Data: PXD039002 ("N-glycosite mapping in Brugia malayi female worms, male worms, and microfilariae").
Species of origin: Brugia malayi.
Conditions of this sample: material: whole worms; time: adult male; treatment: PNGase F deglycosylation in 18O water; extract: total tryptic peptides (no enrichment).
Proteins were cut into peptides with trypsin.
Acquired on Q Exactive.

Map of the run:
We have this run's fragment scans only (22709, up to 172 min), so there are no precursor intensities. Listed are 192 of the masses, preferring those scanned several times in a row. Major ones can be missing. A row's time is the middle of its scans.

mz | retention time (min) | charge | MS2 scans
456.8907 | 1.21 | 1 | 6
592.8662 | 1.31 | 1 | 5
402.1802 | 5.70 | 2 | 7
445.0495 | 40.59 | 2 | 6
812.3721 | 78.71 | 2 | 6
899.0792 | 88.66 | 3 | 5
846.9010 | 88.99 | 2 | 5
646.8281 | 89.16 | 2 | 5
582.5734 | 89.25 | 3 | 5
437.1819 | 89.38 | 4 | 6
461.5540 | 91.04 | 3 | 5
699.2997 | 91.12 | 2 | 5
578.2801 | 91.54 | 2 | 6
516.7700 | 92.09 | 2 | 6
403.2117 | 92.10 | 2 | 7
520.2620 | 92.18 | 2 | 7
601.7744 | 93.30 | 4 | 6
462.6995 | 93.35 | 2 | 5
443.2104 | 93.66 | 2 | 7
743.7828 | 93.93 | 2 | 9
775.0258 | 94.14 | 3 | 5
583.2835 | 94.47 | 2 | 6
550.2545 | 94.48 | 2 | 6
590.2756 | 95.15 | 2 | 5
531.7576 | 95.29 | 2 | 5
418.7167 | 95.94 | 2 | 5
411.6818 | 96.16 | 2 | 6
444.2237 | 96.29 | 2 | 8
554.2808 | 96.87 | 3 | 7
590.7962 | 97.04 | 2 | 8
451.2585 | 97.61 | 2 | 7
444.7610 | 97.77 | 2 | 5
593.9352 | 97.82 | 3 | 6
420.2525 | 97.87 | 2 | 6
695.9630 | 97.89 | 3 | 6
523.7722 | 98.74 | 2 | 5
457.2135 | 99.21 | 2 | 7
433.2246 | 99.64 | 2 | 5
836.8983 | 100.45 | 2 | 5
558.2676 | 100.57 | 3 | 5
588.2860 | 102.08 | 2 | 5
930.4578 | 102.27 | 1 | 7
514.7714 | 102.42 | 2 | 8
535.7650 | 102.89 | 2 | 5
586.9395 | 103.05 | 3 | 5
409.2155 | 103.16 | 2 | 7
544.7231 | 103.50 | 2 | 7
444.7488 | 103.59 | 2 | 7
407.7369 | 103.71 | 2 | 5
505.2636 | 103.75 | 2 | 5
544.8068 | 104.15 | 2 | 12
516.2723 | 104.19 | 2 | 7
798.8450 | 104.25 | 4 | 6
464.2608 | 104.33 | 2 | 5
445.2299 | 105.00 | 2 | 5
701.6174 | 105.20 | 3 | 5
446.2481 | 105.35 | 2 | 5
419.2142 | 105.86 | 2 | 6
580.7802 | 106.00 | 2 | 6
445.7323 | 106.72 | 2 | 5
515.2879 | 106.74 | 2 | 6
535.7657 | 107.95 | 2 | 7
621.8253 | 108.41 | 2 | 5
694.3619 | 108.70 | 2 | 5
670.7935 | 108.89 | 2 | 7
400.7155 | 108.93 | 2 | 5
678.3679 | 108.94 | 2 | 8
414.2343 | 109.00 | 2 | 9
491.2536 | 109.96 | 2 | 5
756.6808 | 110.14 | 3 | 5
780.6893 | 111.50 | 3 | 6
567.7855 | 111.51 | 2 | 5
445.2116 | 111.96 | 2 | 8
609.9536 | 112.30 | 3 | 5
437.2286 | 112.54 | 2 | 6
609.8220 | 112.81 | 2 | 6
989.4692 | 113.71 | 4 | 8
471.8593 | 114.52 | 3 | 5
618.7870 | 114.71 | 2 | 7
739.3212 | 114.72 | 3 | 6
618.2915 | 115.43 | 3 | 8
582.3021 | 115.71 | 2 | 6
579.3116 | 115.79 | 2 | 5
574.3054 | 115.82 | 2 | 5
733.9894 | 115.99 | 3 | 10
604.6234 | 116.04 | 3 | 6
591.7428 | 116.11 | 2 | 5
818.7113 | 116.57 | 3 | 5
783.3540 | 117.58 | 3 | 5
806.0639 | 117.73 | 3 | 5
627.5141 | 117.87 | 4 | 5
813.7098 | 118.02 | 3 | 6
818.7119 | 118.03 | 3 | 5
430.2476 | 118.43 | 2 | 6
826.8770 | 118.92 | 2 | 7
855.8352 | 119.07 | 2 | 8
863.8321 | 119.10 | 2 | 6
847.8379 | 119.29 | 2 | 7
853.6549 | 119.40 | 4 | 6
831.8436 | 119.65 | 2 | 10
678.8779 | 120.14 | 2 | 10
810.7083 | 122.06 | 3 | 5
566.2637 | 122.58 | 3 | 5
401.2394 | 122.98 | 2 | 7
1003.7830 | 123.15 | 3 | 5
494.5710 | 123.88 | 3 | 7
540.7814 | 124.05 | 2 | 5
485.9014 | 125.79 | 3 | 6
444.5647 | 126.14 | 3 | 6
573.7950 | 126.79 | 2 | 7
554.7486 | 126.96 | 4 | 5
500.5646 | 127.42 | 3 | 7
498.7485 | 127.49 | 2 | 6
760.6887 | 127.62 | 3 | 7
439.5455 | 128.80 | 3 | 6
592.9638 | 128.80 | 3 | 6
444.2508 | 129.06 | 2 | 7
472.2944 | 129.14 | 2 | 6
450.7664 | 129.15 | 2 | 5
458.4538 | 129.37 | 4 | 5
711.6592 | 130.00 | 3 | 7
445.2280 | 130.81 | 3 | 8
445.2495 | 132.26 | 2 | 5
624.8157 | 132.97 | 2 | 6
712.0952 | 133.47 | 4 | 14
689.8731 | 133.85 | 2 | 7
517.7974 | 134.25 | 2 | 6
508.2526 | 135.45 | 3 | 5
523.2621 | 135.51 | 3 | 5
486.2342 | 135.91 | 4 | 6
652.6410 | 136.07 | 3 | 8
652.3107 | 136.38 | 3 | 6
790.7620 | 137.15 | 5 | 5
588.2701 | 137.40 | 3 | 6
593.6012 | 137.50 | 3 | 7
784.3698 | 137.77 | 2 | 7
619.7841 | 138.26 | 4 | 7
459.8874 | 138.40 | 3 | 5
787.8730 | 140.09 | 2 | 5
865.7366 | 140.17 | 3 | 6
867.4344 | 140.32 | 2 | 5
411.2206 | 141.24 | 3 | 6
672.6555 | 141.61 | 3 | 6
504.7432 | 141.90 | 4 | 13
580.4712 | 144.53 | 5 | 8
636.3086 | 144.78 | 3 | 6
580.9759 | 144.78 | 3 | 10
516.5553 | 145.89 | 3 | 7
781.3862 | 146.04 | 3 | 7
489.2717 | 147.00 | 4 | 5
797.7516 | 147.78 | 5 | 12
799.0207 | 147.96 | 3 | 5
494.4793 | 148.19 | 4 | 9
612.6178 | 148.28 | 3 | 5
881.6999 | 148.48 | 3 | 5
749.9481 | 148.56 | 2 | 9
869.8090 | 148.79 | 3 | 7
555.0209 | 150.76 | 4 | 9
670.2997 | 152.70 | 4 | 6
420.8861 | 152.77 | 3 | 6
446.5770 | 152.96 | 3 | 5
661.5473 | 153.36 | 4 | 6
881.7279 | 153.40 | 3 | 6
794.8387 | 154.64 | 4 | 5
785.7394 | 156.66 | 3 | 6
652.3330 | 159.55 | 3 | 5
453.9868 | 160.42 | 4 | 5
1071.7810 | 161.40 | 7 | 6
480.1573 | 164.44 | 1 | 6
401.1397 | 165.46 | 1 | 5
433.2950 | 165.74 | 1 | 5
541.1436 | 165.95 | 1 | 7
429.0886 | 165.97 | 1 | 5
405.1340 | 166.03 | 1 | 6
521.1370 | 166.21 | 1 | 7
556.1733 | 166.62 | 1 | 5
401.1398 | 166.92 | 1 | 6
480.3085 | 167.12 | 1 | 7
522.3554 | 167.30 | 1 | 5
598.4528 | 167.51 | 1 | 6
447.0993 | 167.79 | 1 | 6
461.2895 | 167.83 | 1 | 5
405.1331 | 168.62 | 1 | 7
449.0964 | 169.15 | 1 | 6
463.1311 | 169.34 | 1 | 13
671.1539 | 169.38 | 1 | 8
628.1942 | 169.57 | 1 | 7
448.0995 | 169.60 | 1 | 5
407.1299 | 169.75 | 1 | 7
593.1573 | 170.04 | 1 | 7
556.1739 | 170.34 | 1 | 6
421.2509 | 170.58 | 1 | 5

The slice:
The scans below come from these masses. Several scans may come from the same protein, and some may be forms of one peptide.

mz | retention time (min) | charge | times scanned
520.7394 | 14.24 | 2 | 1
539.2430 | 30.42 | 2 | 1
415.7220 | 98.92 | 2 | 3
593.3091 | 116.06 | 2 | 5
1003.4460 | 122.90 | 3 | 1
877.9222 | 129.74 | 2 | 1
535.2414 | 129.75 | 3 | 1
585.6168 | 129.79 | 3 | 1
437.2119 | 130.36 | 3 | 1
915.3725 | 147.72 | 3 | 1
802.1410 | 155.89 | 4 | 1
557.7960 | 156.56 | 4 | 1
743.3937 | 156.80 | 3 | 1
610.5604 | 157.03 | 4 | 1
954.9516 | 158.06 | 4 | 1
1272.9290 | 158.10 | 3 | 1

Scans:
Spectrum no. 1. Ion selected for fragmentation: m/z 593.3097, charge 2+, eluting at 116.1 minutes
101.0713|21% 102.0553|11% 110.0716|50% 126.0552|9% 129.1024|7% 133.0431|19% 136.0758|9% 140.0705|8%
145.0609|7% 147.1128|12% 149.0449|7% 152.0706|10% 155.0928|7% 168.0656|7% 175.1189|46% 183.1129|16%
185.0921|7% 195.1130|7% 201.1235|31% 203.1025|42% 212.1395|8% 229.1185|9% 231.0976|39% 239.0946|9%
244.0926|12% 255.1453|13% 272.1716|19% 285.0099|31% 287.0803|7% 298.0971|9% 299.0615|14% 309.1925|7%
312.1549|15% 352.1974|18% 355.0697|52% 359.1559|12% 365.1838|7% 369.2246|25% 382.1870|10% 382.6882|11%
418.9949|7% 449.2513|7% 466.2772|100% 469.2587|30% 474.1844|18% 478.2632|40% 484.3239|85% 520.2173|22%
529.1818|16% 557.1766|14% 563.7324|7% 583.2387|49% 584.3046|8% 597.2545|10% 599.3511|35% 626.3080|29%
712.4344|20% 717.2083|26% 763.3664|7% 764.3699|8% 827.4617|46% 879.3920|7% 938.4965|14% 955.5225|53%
Peak annotations: {"y(1)": 175.12, "y(4)": 484.32, "y(5)": 599.35, "y(6)": 712.43, "y(7)": 827.46, "y(8)": 955.52, "y(8) 2+": 478.26, "b(2)": 231.10, "b(3)": 359.16, "b(4)": 474.18, "y(8)-NH3": 938.50, "y(8)-H2O 2+": 469.26, "a(2)": 203.10, "parent-H2O 2+": 584.30, "internal DPV": 312.15, "imm Q": 101.07, "imm E": 102.06}
Best candidate: TEQDIDPVIR [very high]
Apparently also in the isolation window: GSC(cam)DHC(cam)PPPR, charge 2, m/z 591.74; its peaks: b(2) 145.06, y(2) 272.17, y(3) 369.22, y(4) 466.28, b(5) 557.18, y(5) 626.31, b(6) 717.21, y(6) 763.37

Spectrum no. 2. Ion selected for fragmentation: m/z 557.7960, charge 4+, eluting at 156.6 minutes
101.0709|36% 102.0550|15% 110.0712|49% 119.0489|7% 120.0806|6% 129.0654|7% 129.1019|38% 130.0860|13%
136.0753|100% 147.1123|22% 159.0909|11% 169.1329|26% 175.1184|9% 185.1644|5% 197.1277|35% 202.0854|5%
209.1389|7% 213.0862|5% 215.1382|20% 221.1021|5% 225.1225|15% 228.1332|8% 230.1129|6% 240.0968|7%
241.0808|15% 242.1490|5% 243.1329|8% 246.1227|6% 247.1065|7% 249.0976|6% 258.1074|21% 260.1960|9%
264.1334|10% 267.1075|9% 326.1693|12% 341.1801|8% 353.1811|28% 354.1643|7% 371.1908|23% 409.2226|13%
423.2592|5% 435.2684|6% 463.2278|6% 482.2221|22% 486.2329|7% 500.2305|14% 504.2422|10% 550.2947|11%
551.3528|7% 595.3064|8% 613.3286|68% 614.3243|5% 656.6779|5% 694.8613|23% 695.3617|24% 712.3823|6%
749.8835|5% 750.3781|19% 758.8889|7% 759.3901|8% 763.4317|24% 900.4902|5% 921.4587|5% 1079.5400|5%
Peak annotations: {"y(1)": 147.11, "y(2)": 260.20, "y(3)": 423.26, "y(4)": 551.35, "y(6)": 763.43, "y(7)": 900.49, "y(10) 3+": 409.22, "y(11) 2+": 694.86, "y(12) 2+": 758.89, "b(2)": 243.13, "b(3)": 371.19, "b(4)": 500.23, "b(6)": 712.38, "y(1)-H2O": 129.10, "y(1)-NH3": 130.09, "y(12)-H2O 2+": 749.88, "y(12)-NH3 2+": 750.38, "b(2)-H2O": 225.12, "b(3)-H2O": 353.18, "b(3)-NH3": 354.16, "b(4)-H2O": 482.22, "b(5)-H2O": 595.31, "b(6)-NH3": 695.36, "a(1)": 102.06, "a(2)": 215.14, "internal PV-CO": 169.13, "internal PV": 197.13, "internal PD": 213.09, "internal VQ": 228.13, "internal QE-CO": 230.11, "internal QE-H2O": 240.10, "internal LQ": 242.15, "internal EH-H2O": 249.10, "internal QE": 258.11, "internal EH": 267.11, "internal PVE": 326.17, "internal PDK": 341.18, "internal PVEH": 463.23, "internal PDKY": 504.24, "imm Q": 101.07, "imm H": 110.07, "imm Y": 136.08, "y(12) 2+ isotope": 759.39}
Best candidate: ELQELVQYPVEHPDKYLK [very high]

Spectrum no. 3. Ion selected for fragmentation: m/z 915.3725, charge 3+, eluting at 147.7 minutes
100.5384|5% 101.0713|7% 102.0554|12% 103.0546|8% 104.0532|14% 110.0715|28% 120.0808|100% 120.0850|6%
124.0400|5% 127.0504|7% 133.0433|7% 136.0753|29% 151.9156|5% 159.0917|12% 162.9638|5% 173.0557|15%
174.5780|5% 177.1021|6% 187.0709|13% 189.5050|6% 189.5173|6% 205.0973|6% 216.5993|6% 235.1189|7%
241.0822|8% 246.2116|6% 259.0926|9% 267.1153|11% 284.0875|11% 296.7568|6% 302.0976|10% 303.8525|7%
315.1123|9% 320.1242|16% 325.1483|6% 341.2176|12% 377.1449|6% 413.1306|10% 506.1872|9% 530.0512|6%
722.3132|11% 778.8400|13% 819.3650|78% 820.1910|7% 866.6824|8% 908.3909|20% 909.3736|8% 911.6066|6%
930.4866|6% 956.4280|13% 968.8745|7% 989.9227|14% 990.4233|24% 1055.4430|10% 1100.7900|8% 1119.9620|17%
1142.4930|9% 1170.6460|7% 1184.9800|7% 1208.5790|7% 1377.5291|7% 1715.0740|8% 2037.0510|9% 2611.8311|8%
Peak annotations: {"y(6)": 722.31, "y(7)": 819.37, "y(8)": 956.43, "y(9)": 1142.49, "y(13) 2+": 778.84, "y(15) 2+": 908.39, "y(16) 2+": 989.92, "y(17) 2+": 1055.44, "y(18) 2+": 1119.96, "b(2)": 205.10, "b(3)": 320.12, "b(4)": 377.14, "b(5)": 506.19, "a(2)": 177.10, "parent-H2O 3+": 909.37, "internal GD": 173.06, "internal GE": 187.07, "internal HP": 235.12, "internal EE-H2O": 241.08, "internal EE": 259.09, "internal DGE-H2O": 284.09, "internal DGE": 302.10, "internal PGC(cam)": 315.11, "imm Q": 101.07, "imm E": 102.06, "imm M": 104.05, "imm H": 110.07, "imm F": 120.08, "imm C(cam)": 133.04, "imm Y": 136.08, "imm W": 159.09, "y(16) 2+ isotope": 990.42}
Best candidate: FGDGEEMYMQGDEIWHPGC(cam)EQTK [very high]

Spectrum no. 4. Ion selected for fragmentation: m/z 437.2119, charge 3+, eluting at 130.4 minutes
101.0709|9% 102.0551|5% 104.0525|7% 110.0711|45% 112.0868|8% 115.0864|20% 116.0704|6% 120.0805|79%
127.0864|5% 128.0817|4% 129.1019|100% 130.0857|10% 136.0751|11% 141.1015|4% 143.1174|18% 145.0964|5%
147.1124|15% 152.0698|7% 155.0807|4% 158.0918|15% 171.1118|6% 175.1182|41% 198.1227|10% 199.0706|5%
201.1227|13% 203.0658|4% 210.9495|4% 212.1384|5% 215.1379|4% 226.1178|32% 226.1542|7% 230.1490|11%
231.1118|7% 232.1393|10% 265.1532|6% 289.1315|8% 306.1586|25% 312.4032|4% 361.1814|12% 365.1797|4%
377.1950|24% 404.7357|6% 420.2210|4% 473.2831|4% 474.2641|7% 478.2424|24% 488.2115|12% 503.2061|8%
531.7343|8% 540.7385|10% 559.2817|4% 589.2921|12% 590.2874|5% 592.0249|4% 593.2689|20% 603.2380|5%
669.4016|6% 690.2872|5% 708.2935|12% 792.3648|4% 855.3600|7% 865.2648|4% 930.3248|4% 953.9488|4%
Peak annotations: {"y(1)": 175.12, "y(2)": 306.16, "y(3)": 377.20, "y(4)": 478.24, "y(5)": 593.27, "y(6)": 708.29, "y(7)": 855.36, "y(9) 2+": 540.74, "b(2)": 230.15, "y(1)-NH3": 158.09, "y(2)-NH3": 289.13, "y(4)-NH3 2+": 231.11, "y(6)-H2O": 690.29, "y(9)-H2O 2+": 531.73, "b(2)-H2O": 212.14, "internal PQFD": 488.21, "internal PQFDD": 603.24, "imm Q": 101.07, "imm M": 104.05, "imm R-NH3": 112.09, "imm F": 120.08}
Best candidate: TKPQFDDTAMR [very high]

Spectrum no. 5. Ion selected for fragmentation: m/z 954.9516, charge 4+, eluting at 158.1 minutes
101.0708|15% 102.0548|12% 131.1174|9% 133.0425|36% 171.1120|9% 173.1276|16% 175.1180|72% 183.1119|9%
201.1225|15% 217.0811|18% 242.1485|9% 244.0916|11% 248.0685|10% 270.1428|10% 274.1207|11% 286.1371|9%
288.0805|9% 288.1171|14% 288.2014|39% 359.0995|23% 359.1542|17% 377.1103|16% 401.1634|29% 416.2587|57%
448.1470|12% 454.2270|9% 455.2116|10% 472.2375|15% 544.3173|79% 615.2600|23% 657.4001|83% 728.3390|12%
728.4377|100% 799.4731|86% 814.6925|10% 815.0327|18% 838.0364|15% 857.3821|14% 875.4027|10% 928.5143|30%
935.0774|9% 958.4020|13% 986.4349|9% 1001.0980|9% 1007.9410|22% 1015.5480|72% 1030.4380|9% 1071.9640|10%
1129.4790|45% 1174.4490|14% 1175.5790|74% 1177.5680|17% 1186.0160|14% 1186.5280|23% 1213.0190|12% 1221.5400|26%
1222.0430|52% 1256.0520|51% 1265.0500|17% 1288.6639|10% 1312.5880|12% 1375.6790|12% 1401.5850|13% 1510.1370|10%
Peak annotations: {"y(1)": 175.12, "y(2)": 288.20, "y(3)": 416.26, "y(4)": 544.32, "y(5)": 657.40, "y(6)": 728.44, "y(7)": 799.47, "y(8)": 928.51, "y(9)": 1015.55, "y(10)": 1175.58, "y(11)": 1288.66, "y(12)": 1375.68, "b(2)": 171.11, "b(3)": 286.14, "b(4)": 401.16, "b(6)": 615.26, "b(7)": 728.34, "b(8)": 857.38, "b(17) 2+": 958.40, "b(18) 2+": 1007.94, "b(20) 2+": 1071.96, "b(21) 2+": 1129.48, "b(22) 2+": 1186.02, "b(23) 2+": 1221.54, "b(24) 2+": 1265.05, "b(23)-NH3 2+": 1213.02, "b(24)-H2O 2+": 1256.05, "b(25)-H2O 2+": 1312.59, "internal SL-CO": 173.13, "internal SL-H2O": 183.11, "internal SL": 201.12, "internal SE": 217.08, "internal LQ": 242.15, "internal NE": 244.09, "internal C(cam)S": 248.07, "internal LC(cam)": 274.12, "internal GDD": 288.08, "internal SEA": 288.12, "internal C(cam)SE-H2O": 359.10, "internal SEAA": 359.15, "internal C(cam)SE": 377.11, "internal C(cam)SEA": 448.15, "imm Q": 101.07, "imm E": 102.05, "imm C(cam)": 133.04, "b(22) 2+ isotope": 1186.53, "b(23) 2+ isotope": 1222.04}
Best candidate: LGDDVDLEQVANEC(cam)HGYVGADLASLC(cam)SEAALQQIR [very high]

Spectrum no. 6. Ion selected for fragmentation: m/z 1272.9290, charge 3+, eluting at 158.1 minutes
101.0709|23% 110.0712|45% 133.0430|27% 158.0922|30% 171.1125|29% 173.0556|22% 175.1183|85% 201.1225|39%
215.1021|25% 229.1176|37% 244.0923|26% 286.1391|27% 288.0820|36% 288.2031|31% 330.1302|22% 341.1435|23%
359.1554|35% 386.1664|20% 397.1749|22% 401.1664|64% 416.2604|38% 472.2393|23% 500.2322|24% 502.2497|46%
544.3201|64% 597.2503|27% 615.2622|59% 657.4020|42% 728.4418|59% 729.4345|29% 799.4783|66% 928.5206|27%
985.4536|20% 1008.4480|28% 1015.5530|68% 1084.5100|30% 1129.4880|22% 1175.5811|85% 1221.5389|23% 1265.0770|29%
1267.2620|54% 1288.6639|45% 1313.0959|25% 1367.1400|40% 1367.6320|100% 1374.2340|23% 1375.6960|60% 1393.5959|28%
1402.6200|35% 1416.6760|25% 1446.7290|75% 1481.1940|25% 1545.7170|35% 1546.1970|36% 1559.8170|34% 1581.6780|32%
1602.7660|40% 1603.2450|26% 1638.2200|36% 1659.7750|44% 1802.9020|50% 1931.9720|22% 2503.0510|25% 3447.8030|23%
The same neutral mass as scan 5, at another charge and at about the same time. Shared peaks include that scan's y(5), y(6), y(7), y(8), y(9), y(10), y(11) and y(12).
Peak annotations: {"y(1)": 175.12, "y(2)": 288.20, "y(3)": 416.26, "y(4)": 544.32, "y(5)": 657.40, "y(6)": 728.44, "y(7)": 799.48, "y(8)": 928.52, "y(9)": 1015.55, "y(10)": 1175.58, "y(11)": 1288.66, "y(12)": 1375.70, "y(13)": 1446.73, "y(14)": 1559.82, "y(17)": 1802.90, "y(25) 2+": 1367.14, "y(26) 2+": 1416.68, "b(2)": 171.11, "b(3)": 286.14, "b(4)": 401.17, "b(5)": 500.23, "b(6)": 615.26, "b(9)": 985.45, "b(10)": 1084.51, "b(21) 2+": 1129.49, "b(23) 2+": 1221.54, "y(1)-NH3": 158.09, "b(6)-H2O": 597.25, "b(25)-NH3 2+": 1313.10, "a(5)": 472.24, "parent-NH3 3+": 1267.26, "internal GD": 173.06, "internal SL": 201.12, "internal DV": 215.10, "internal DL": 229.12, "internal NE": 244.09, "internal GDD": 288.08, "internal DDV": 330.13, "internal SEAA": 359.16, "imm Q": 101.07, "imm H": 110.07, "imm C(cam)": 133.04, "y(25) 2+ isotope": 1367.63}
Best candidate: LGDDVDLEQVANEC(cam)HGYVGADLASLC(cam)SEAALQQIR [very high]

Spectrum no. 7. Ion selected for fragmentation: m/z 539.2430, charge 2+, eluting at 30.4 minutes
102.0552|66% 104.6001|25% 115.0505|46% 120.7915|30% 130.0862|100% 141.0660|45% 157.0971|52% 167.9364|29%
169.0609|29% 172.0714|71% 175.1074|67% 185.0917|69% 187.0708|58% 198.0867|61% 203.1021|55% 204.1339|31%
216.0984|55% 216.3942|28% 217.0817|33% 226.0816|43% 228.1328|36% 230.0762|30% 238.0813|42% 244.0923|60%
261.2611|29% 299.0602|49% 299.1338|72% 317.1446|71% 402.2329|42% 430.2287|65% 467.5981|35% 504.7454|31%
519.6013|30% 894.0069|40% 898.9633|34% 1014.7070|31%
Peak annotations: no assignments
Best candidate: no confident match

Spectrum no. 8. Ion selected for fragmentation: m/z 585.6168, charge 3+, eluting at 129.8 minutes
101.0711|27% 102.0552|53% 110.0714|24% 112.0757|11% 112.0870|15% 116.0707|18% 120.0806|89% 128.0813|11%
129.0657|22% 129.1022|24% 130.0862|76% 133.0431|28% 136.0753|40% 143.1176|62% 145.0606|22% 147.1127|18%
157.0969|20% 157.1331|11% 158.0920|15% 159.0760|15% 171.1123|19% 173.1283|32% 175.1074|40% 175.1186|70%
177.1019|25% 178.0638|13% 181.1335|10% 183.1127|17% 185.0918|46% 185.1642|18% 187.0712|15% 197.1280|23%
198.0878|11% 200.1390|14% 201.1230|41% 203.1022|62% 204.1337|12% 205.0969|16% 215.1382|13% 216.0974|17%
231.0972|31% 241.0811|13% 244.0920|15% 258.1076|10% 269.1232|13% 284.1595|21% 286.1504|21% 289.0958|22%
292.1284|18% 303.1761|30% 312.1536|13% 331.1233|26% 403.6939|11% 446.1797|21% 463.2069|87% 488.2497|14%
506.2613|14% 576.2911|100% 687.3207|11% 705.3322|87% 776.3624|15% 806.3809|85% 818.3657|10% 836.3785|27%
Peak annotations: {"y(1)": 175.12, "y(2)": 303.18, "y(3)": 463.21, "y(4)": 576.29, "y(5)": 705.33, "y(6)": 806.38, "y(6) 2+": 403.69, "b(2)": 203.10, "b(5)": 506.26, "b(9)": 836.38, "y(1)-NH3": 158.09, "y(2)-NH3": 286.15, "y(3)-NH3": 446.18, "y(5)-H2O": 687.32, "b(2)-H2O": 185.09, "b(3)-H2O": 284.16, "b(5)-H2O": 488.25, "b(9)-H2O": 818.37, "a(2)": 175.11, "internal GA": 129.07, "internal VG-CO": 129.10, "internal SG": 145.06, "internal VG": 157.10, "internal AD-CO": 159.08, "internal TV-CO": 173.13, "internal GF-CO": 177.10, "internal TV-H2O": 183.11, "internal AD": 187.07, "internal LT-H2O": 197.13, "internal SGA-H2O": 198.09, "internal TV": 201.12, "internal GF": 205.10, "internal LT": 215.14, "internal SGA": 216.10, "internal TE": 231.10, "internal GAD": 244.09, "internal C(cam)Q": 289.10, "internal GFS": 292.13, "internal SGAD": 331.12, "imm Q": 101.07, "imm E": 102.06, "imm R-NH3": 112.09, "imm F": 120.08, "imm C(cam)": 133.04}
Best candidate: TTVGFSGADLTEIC(cam)QR [very high]

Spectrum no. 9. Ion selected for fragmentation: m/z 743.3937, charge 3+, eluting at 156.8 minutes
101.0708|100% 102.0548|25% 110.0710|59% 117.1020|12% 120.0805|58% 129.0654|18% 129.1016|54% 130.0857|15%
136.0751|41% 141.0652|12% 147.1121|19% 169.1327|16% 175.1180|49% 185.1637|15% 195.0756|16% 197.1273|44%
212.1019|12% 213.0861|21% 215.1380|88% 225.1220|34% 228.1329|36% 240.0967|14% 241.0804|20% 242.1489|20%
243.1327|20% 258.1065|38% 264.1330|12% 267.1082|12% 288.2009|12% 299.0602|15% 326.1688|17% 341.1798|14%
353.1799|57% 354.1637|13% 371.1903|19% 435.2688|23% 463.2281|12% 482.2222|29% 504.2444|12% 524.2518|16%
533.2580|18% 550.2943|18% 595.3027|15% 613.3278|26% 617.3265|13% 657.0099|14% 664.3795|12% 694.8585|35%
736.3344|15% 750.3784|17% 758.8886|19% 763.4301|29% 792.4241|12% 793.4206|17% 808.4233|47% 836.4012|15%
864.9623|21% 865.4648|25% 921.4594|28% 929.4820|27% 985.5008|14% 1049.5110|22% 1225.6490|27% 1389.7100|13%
Same neutral mass as scan 2, at another charge and at about the same time. Shared peaks include scan 2's b(2), b(3), y(1), y(6), y(11) 2+ and y(12) 2+.
Peak annotations: {"y(1)": 147.11, "y(6)": 763.43, "y(10)": 1225.65, "y(10) 2+": 613.33, "y(11) 2+": 694.86, "y(12) 2+": 758.89, "y(13) 2+": 808.42, "y(14) 2+": 864.96, "y(15) 2+": 929.48, "b(2)": 243.13, "b(3)": 371.19, "y(1)-H2O": 129.10, "y(1)-NH3": 130.09, "y(12)-NH3 2+": 750.38, "b(2)-H2O": 225.12, "b(3)-H2O": 353.18, "b(3)-NH3": 354.16, "b(4)-H2O": 482.22, "b(5)-H2O": 595.30, "b(8)-H2O": 985.50, "a(1)": 102.05, "a(2)": 215.14, "internal PV-CO": 169.13, "internal PV": 197.13, "internal PD": 213.09, "internal VQ": 228.13, "internal QE-H2O": 240.10, "internal LQ": 242.15, "internal QE": 258.11, "internal EH": 267.11, "internal PVE": 326.17, "internal PDK": 341.18, "internal PVEH": 463.23, "internal PDKY": 504.24, "internal PDKYL": 617.33, "imm Q": 101.07, "imm H": 110.07, "imm Y": 136.08, "y(14) 2+ isotope": 865.46}
Best candidate: ELQELVQYPVEHPDKYLK [very high]
Apparently also in the isolation window: IDHQNQVQTLQEEIDFIR, charge 3, m/z 742.71; its peaks: y(1) 175.12, y(2) 288.20, y(3) 435.27, y(4) 550.29, b(6) 736.33, y(6) 792.42, y(7) 921.46

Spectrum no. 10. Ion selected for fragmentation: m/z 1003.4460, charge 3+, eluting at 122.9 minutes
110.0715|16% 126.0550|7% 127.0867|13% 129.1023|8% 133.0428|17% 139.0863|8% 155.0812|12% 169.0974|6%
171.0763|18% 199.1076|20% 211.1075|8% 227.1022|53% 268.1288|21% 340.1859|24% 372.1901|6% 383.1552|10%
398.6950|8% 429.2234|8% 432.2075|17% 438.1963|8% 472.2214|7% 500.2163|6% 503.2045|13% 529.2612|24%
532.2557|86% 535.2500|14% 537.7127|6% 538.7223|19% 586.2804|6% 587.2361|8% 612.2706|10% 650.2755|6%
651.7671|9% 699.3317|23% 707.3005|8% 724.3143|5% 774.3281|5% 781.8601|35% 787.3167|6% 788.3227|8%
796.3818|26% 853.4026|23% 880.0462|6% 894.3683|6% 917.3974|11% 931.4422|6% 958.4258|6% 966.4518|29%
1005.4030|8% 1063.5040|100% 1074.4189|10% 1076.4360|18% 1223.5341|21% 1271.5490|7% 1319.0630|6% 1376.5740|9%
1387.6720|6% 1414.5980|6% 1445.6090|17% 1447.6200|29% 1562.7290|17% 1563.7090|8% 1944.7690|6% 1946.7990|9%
Peak annotations: no assignments
Best candidate: not identified

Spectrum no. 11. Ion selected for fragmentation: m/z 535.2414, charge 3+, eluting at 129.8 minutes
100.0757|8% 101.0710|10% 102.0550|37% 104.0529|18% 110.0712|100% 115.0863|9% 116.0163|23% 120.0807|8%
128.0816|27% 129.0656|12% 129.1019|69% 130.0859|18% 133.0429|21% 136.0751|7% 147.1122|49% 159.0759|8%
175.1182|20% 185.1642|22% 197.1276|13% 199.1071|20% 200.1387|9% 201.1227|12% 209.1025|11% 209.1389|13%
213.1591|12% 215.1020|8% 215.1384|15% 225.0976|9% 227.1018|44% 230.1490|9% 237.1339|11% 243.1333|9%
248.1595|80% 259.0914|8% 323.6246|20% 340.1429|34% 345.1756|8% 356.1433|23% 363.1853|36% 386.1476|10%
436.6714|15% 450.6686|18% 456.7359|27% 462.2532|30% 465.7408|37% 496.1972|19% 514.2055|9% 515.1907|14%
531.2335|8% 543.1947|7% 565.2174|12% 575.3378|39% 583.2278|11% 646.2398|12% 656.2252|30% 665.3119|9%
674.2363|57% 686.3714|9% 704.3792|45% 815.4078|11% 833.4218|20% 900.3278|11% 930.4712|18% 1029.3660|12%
Peak annotations: {"y(1)": 147.11, "y(2)": 248.16, "y(3)": 363.19, "y(4)": 462.25, "y(5)": 575.34, "y(6)": 704.38, "y(7)": 833.42, "y(8)": 930.47, "y(8) 2+": 465.74, "b(3)": 340.14, "b(5)": 514.21, "b(6)": 674.24, "b(7) 2+": 386.15, "b(8)": 900.33, "b(8) 2+": 450.67, "b(9)": 1029.37, "b(9) 2+": 515.19, "y(1)-H2O": 129.10, "y(1)-NH3": 130.09, "y(2)-H2O": 230.15, "y(3)-H2O": 345.18, "y(6)-H2O": 686.37, "y(7)-H2O": 815.41, "y(8)-H2O 2+": 456.74, "b(5)-H2O": 496.20, "b(6)-H2O": 656.23, "a(6)": 646.24, "internal LV-CO": 185.16, "internal PE-CO": 199.11, "internal AH": 209.10, "internal LV": 213.16, "internal VD": 215.10, "internal EL-CO": 215.14, "internal HS": 225.10, "internal PE": 227.10, "internal EL": 243.13, "internal EE": 259.09, "internal PEE": 356.14, "imm E": 102.06, "imm M": 104.05, "imm H": 110.07, "imm C(cam)": 133.04}
Best candidate: MAHSSC(cam)PEELVDTK [very high]

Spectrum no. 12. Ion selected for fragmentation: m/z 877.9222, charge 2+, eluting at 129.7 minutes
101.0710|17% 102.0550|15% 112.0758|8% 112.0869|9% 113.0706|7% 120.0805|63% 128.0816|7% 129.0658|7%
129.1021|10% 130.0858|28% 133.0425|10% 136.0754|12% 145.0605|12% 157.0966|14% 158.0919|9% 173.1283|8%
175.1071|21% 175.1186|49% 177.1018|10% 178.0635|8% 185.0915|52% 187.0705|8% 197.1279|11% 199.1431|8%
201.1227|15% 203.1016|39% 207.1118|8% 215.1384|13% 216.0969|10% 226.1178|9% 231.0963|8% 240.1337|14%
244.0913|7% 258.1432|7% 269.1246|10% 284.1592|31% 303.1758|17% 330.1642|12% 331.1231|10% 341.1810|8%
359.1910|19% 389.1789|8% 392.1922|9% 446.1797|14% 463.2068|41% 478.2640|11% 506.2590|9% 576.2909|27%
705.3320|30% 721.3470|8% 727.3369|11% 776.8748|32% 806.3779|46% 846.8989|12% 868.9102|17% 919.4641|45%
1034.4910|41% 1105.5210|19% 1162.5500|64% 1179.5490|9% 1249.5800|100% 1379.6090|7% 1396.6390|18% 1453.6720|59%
The same neutral mass as scan 8, in a different charge state and at about the same time. Recurring here: that scan's b(2), b(5), y(1), y(2), y(3), y(4), y(5) and y(6).
Peak annotations: {"y(1)": 175.12, "y(2)": 303.18, "y(3)": 463.21, "y(4)": 576.29, "y(5)": 705.33, "y(6)": 806.38, "y(7)": 919.46, "y(8)": 1034.49, "y(9)": 1105.52, "y(10)": 1162.55, "y(11)": 1249.58, "y(12)": 1396.64, "y(13)": 1453.67, "y(13) 2+": 727.34, "y(14) 2+": 776.87, "b(2)": 203.10, "b(4)": 359.19, "b(5)": 506.26, "b(8)": 721.35, "b(12)": 1179.55, "y(1)-NH3": 158.09, "y(3)-NH3": 446.18, "y(12)-NH3": 1379.61, "b(2)-H2O": 185.09, "b(3)-H2O": 284.16, "b(4)-H2O": 341.18, "a(2)": 175.11, "a(5)": 478.26, "parent-H2O 2+": 868.91, "internal GA": 129.07, "internal VG-CO": 129.10, "internal SG": 145.06, "internal VG": 157.10, "internal TV-CO": 173.13, "internal AD": 187.07, "internal LT-H2O": 197.13, "internal TV": 201.12, "internal LT": 215.14, "internal SGA": 216.10, "internal TE": 231.10, "internal TVG-H2O": 240.13, "internal GAD": 244.09, "internal TVG": 258.14, "internal DLT": 330.16, "internal SGAD": 331.12, "imm Q": 101.07, "imm E": 102.06, "imm R-NH3": 112.09, "imm F": 120.08, "imm C(cam)": 133.04}
Best candidate: TTVGFSGADLTEIC(cam)QR [very high]

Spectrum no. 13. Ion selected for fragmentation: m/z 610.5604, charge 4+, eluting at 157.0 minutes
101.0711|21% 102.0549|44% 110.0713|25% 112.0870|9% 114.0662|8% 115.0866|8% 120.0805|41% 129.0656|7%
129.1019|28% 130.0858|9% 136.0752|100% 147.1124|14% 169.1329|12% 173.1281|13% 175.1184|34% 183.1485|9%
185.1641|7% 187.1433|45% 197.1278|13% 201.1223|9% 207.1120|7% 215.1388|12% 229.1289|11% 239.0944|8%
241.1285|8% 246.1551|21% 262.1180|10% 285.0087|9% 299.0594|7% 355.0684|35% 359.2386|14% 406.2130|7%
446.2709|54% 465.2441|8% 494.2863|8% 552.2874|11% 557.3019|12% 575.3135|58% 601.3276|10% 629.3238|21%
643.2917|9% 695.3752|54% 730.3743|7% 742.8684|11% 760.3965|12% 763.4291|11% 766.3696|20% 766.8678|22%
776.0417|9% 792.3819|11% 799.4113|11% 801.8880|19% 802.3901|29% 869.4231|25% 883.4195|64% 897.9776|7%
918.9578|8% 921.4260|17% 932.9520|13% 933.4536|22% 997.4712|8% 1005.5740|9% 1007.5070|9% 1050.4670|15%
Peak annotations: {"y(1)": 175.12, "y(2)": 246.16, "y(3)": 359.24, "y(4)": 446.27, "y(5)": 575.31, "y(12) 2+": 695.38, "y(19) 3+": 776.04, "b(2)": 215.14, "b(5)": 629.32, "b(6)": 792.38, "b(7)": 921.43, "b(8)": 1050.47, "b(12) 2+": 766.37, "b(13) 2+": 801.89, "b(14) 2+": 883.42, "b(15) 2+": 932.95, "b(16) 2+": 997.47, "y(2)-NH3": 229.13, "y(5)-H2O": 557.30, "b(2)-H2O": 197.13, "a(2)": 187.14, "a(5)": 601.33, "internal SL-CO": 173.13, "internal SL": 201.12, "imm E": 102.05, "imm R-NH3": 112.09, "imm Y": 136.08, "b(12) 2+ isotope": 766.87, "b(13) 2+ isotope": 802.39, "b(15) 2+ isotope": 933.45}
Best candidate: ITREEYEEPIRDAYVESLAR [very high]

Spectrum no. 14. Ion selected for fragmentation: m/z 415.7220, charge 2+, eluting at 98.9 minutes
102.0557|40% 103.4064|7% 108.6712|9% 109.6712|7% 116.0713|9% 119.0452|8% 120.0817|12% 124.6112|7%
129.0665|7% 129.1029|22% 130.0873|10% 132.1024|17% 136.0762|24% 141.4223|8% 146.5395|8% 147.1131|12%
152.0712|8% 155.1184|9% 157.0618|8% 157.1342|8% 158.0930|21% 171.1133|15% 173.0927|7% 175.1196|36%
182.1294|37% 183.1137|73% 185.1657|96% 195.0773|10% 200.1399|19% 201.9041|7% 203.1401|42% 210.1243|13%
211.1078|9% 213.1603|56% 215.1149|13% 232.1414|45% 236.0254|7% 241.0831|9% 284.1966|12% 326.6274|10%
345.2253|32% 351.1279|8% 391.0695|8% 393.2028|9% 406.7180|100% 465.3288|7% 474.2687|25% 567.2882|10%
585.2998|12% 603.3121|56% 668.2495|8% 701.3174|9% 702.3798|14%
Peak annotations: {"y(1)": 175.12, "y(2)": 232.14, "y(3)": 345.23, "y(4)": 474.27, "y(5)": 603.31, "y(6)": 702.38, "y(1)-NH3": 158.09, "y(2)-NH3": 215.11, "y(5)-H2O": 585.30, "b(2)-H2O": 210.12, "b(2)-NH3": 211.11, "a(2)": 200.14, "parent-H2O 2+": 406.72, "imm E": 102.06}
Best candidate: QVEELGR [very high]

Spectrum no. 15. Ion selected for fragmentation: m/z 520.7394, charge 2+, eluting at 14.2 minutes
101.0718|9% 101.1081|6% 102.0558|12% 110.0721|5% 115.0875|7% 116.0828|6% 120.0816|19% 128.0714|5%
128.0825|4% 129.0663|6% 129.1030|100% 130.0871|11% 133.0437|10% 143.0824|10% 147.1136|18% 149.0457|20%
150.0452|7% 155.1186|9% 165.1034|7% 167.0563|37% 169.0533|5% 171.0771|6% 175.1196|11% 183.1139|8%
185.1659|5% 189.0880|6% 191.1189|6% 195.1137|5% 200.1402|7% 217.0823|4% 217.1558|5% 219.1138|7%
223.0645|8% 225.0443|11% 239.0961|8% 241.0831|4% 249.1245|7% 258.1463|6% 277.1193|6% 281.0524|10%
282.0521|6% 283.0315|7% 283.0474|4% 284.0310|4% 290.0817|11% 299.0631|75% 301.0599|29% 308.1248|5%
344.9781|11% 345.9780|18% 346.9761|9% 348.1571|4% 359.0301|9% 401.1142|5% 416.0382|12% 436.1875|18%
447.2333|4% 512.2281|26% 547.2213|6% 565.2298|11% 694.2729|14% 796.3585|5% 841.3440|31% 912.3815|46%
Peak annotations: {"y(1)": 147.11, "y(3)": 436.19, "y(4)": 565.23, "y(5)": 694.27, "y(6)": 841.34, "y(7)": 912.38, "b(2)": 200.14, "y(1)-H2O": 129.10, "y(1)-NH3": 130.09, "y(2)-H2O": 258.15, "y(4)-H2O": 547.22, "b(2)-NH3": 183.11, "a(1)": 101.11, "parent-NH3 2+": 512.23, "internal AFE": 348.16, "imm E": 102.06, "imm F": 120.08, "imm C(cam)": 133.04}
Best candidate: KAFEEC(cam)EK [very high]

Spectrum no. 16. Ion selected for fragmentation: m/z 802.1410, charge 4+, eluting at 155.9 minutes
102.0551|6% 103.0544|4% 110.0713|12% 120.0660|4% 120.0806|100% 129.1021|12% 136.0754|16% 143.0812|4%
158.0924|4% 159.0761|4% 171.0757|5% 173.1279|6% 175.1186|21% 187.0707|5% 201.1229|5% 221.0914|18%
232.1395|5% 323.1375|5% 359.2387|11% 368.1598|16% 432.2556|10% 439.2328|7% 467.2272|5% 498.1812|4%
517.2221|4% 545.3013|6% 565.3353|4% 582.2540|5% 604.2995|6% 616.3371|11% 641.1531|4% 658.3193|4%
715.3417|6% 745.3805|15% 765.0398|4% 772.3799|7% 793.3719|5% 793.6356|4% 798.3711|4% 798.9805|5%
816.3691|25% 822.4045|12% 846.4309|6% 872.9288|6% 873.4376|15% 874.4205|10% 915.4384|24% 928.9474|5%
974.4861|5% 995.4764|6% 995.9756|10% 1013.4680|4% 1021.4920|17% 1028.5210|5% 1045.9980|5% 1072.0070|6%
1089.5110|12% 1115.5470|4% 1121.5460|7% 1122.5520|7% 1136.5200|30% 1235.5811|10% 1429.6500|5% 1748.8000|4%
Peak annotations: {"y(1)": 175.12, "y(2)": 232.14, "y(4)": 432.26, "y(6)": 604.30, "y(8)": 846.43, "y(9)": 974.49, "y(10)": 1121.55, "y(12) 2+": 658.32, "y(13) 2+": 715.34, "y(15) 2+": 822.40, "y(16) 2+": 872.93, "b(5)": 517.22, "b(8)": 816.37, "b(9)": 915.44, "b(10)": 1028.52, "b(11)": 1115.55, "y(1)-NH3": 158.09, "internal AS": 159.08, "internal LS-CO": 173.13, "internal GE": 187.07, "internal LS": 201.12, "imm E": 102.06, "imm H": 110.07, "imm F": 120.08, "y(16) 2+ isotope": 873.44, "y(10) isotope": 1122.55}
Best candidate: KASDDIGEVLSTN(deam)QTTLNGHFQIEGDTVGR isolated at M+2 [low]; alternatively KASDDIGEVLSTNQ(deam)TTLNGHFQIEGDTVGR isolated at M+2 [very low]

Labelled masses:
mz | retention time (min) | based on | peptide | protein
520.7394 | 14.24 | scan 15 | KAFEEC(cam)EK | vesicle-fusing ATPase (A0A0J9XXY9)
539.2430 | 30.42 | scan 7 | no label | -
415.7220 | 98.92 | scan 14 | QVEELGR | Endoplasmic reticulum transmembrane protein (A0A0K0JPS3)
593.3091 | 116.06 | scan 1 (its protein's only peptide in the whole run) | TEQDIDPVIR | bma-ttr-47 (rests on one peptide)
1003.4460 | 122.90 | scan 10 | no label | -
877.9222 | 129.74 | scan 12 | TTVGFSGADLTEIC(cam)QR | vesicle-fusing ATPase (A0A0J9XXY9)
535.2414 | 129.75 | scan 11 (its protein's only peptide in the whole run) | MAHSSC(cam)PEELVDTK | Bma-ath-1 (rests on one peptide)
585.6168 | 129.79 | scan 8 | TTVGFSGADLTEIC(cam)QR | vesicle-fusing ATPase (A0A0J9XXY9)
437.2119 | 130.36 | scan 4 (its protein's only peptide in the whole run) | TKPQFDDTAMR | bma-ltah-1.2 (rests on one peptide)
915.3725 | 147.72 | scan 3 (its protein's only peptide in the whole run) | FGDGEEMYMQGDEIWHPGC(cam)EQTK | Bma-unc-115 (rests on one peptide)
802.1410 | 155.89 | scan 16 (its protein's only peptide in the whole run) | KASDDIGEVLSTN(deam)QTTLNGHFQIEGDTVGR isolated at M+2 (uncertain) | bma-ttr-47 (rests on one peptide)
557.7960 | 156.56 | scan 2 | ELQELVQYPVEHPDKYLK | vesicle-fusing ATPase (A0A0J9XXY9)
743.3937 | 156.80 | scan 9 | ELQELVQYPVEHPDKYLK | vesicle-fusing ATPase (A0A0J9XXY9)
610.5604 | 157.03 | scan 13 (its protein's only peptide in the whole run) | ITREEYEEPIRDAYVESLAR | Bm8993 (A0A0H5S3R8) (rests on one peptide)
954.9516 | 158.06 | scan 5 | LGDDVDLEQVANEC(cam)HGYVGADLASLC(cam)SEAALQQIR | vesicle-fusing ATPase (A0A0J9XXY9)
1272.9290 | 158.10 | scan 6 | LGDDVDLEQVANEC(cam)HGYVGADLASLC(cam)SEAALQQIR | vesicle-fusing ATPase (A0A0J9XXY9)

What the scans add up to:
- Scans 1 and 16: 2 peptides of BMA-TTR-48 (bma-ttr-47, A0A0H5SPU8). These scans cover residues 53-92 of its 154 residues.
- Scans 2, 5, 6, 8, 9, 12 and 15: 4 peptides of vesicle-fusing ATPase (Bm1994, A0A0J9XXY9). These scans cover residues 294-301, 396-430, 494-511 and 684-699 of its 812 residues.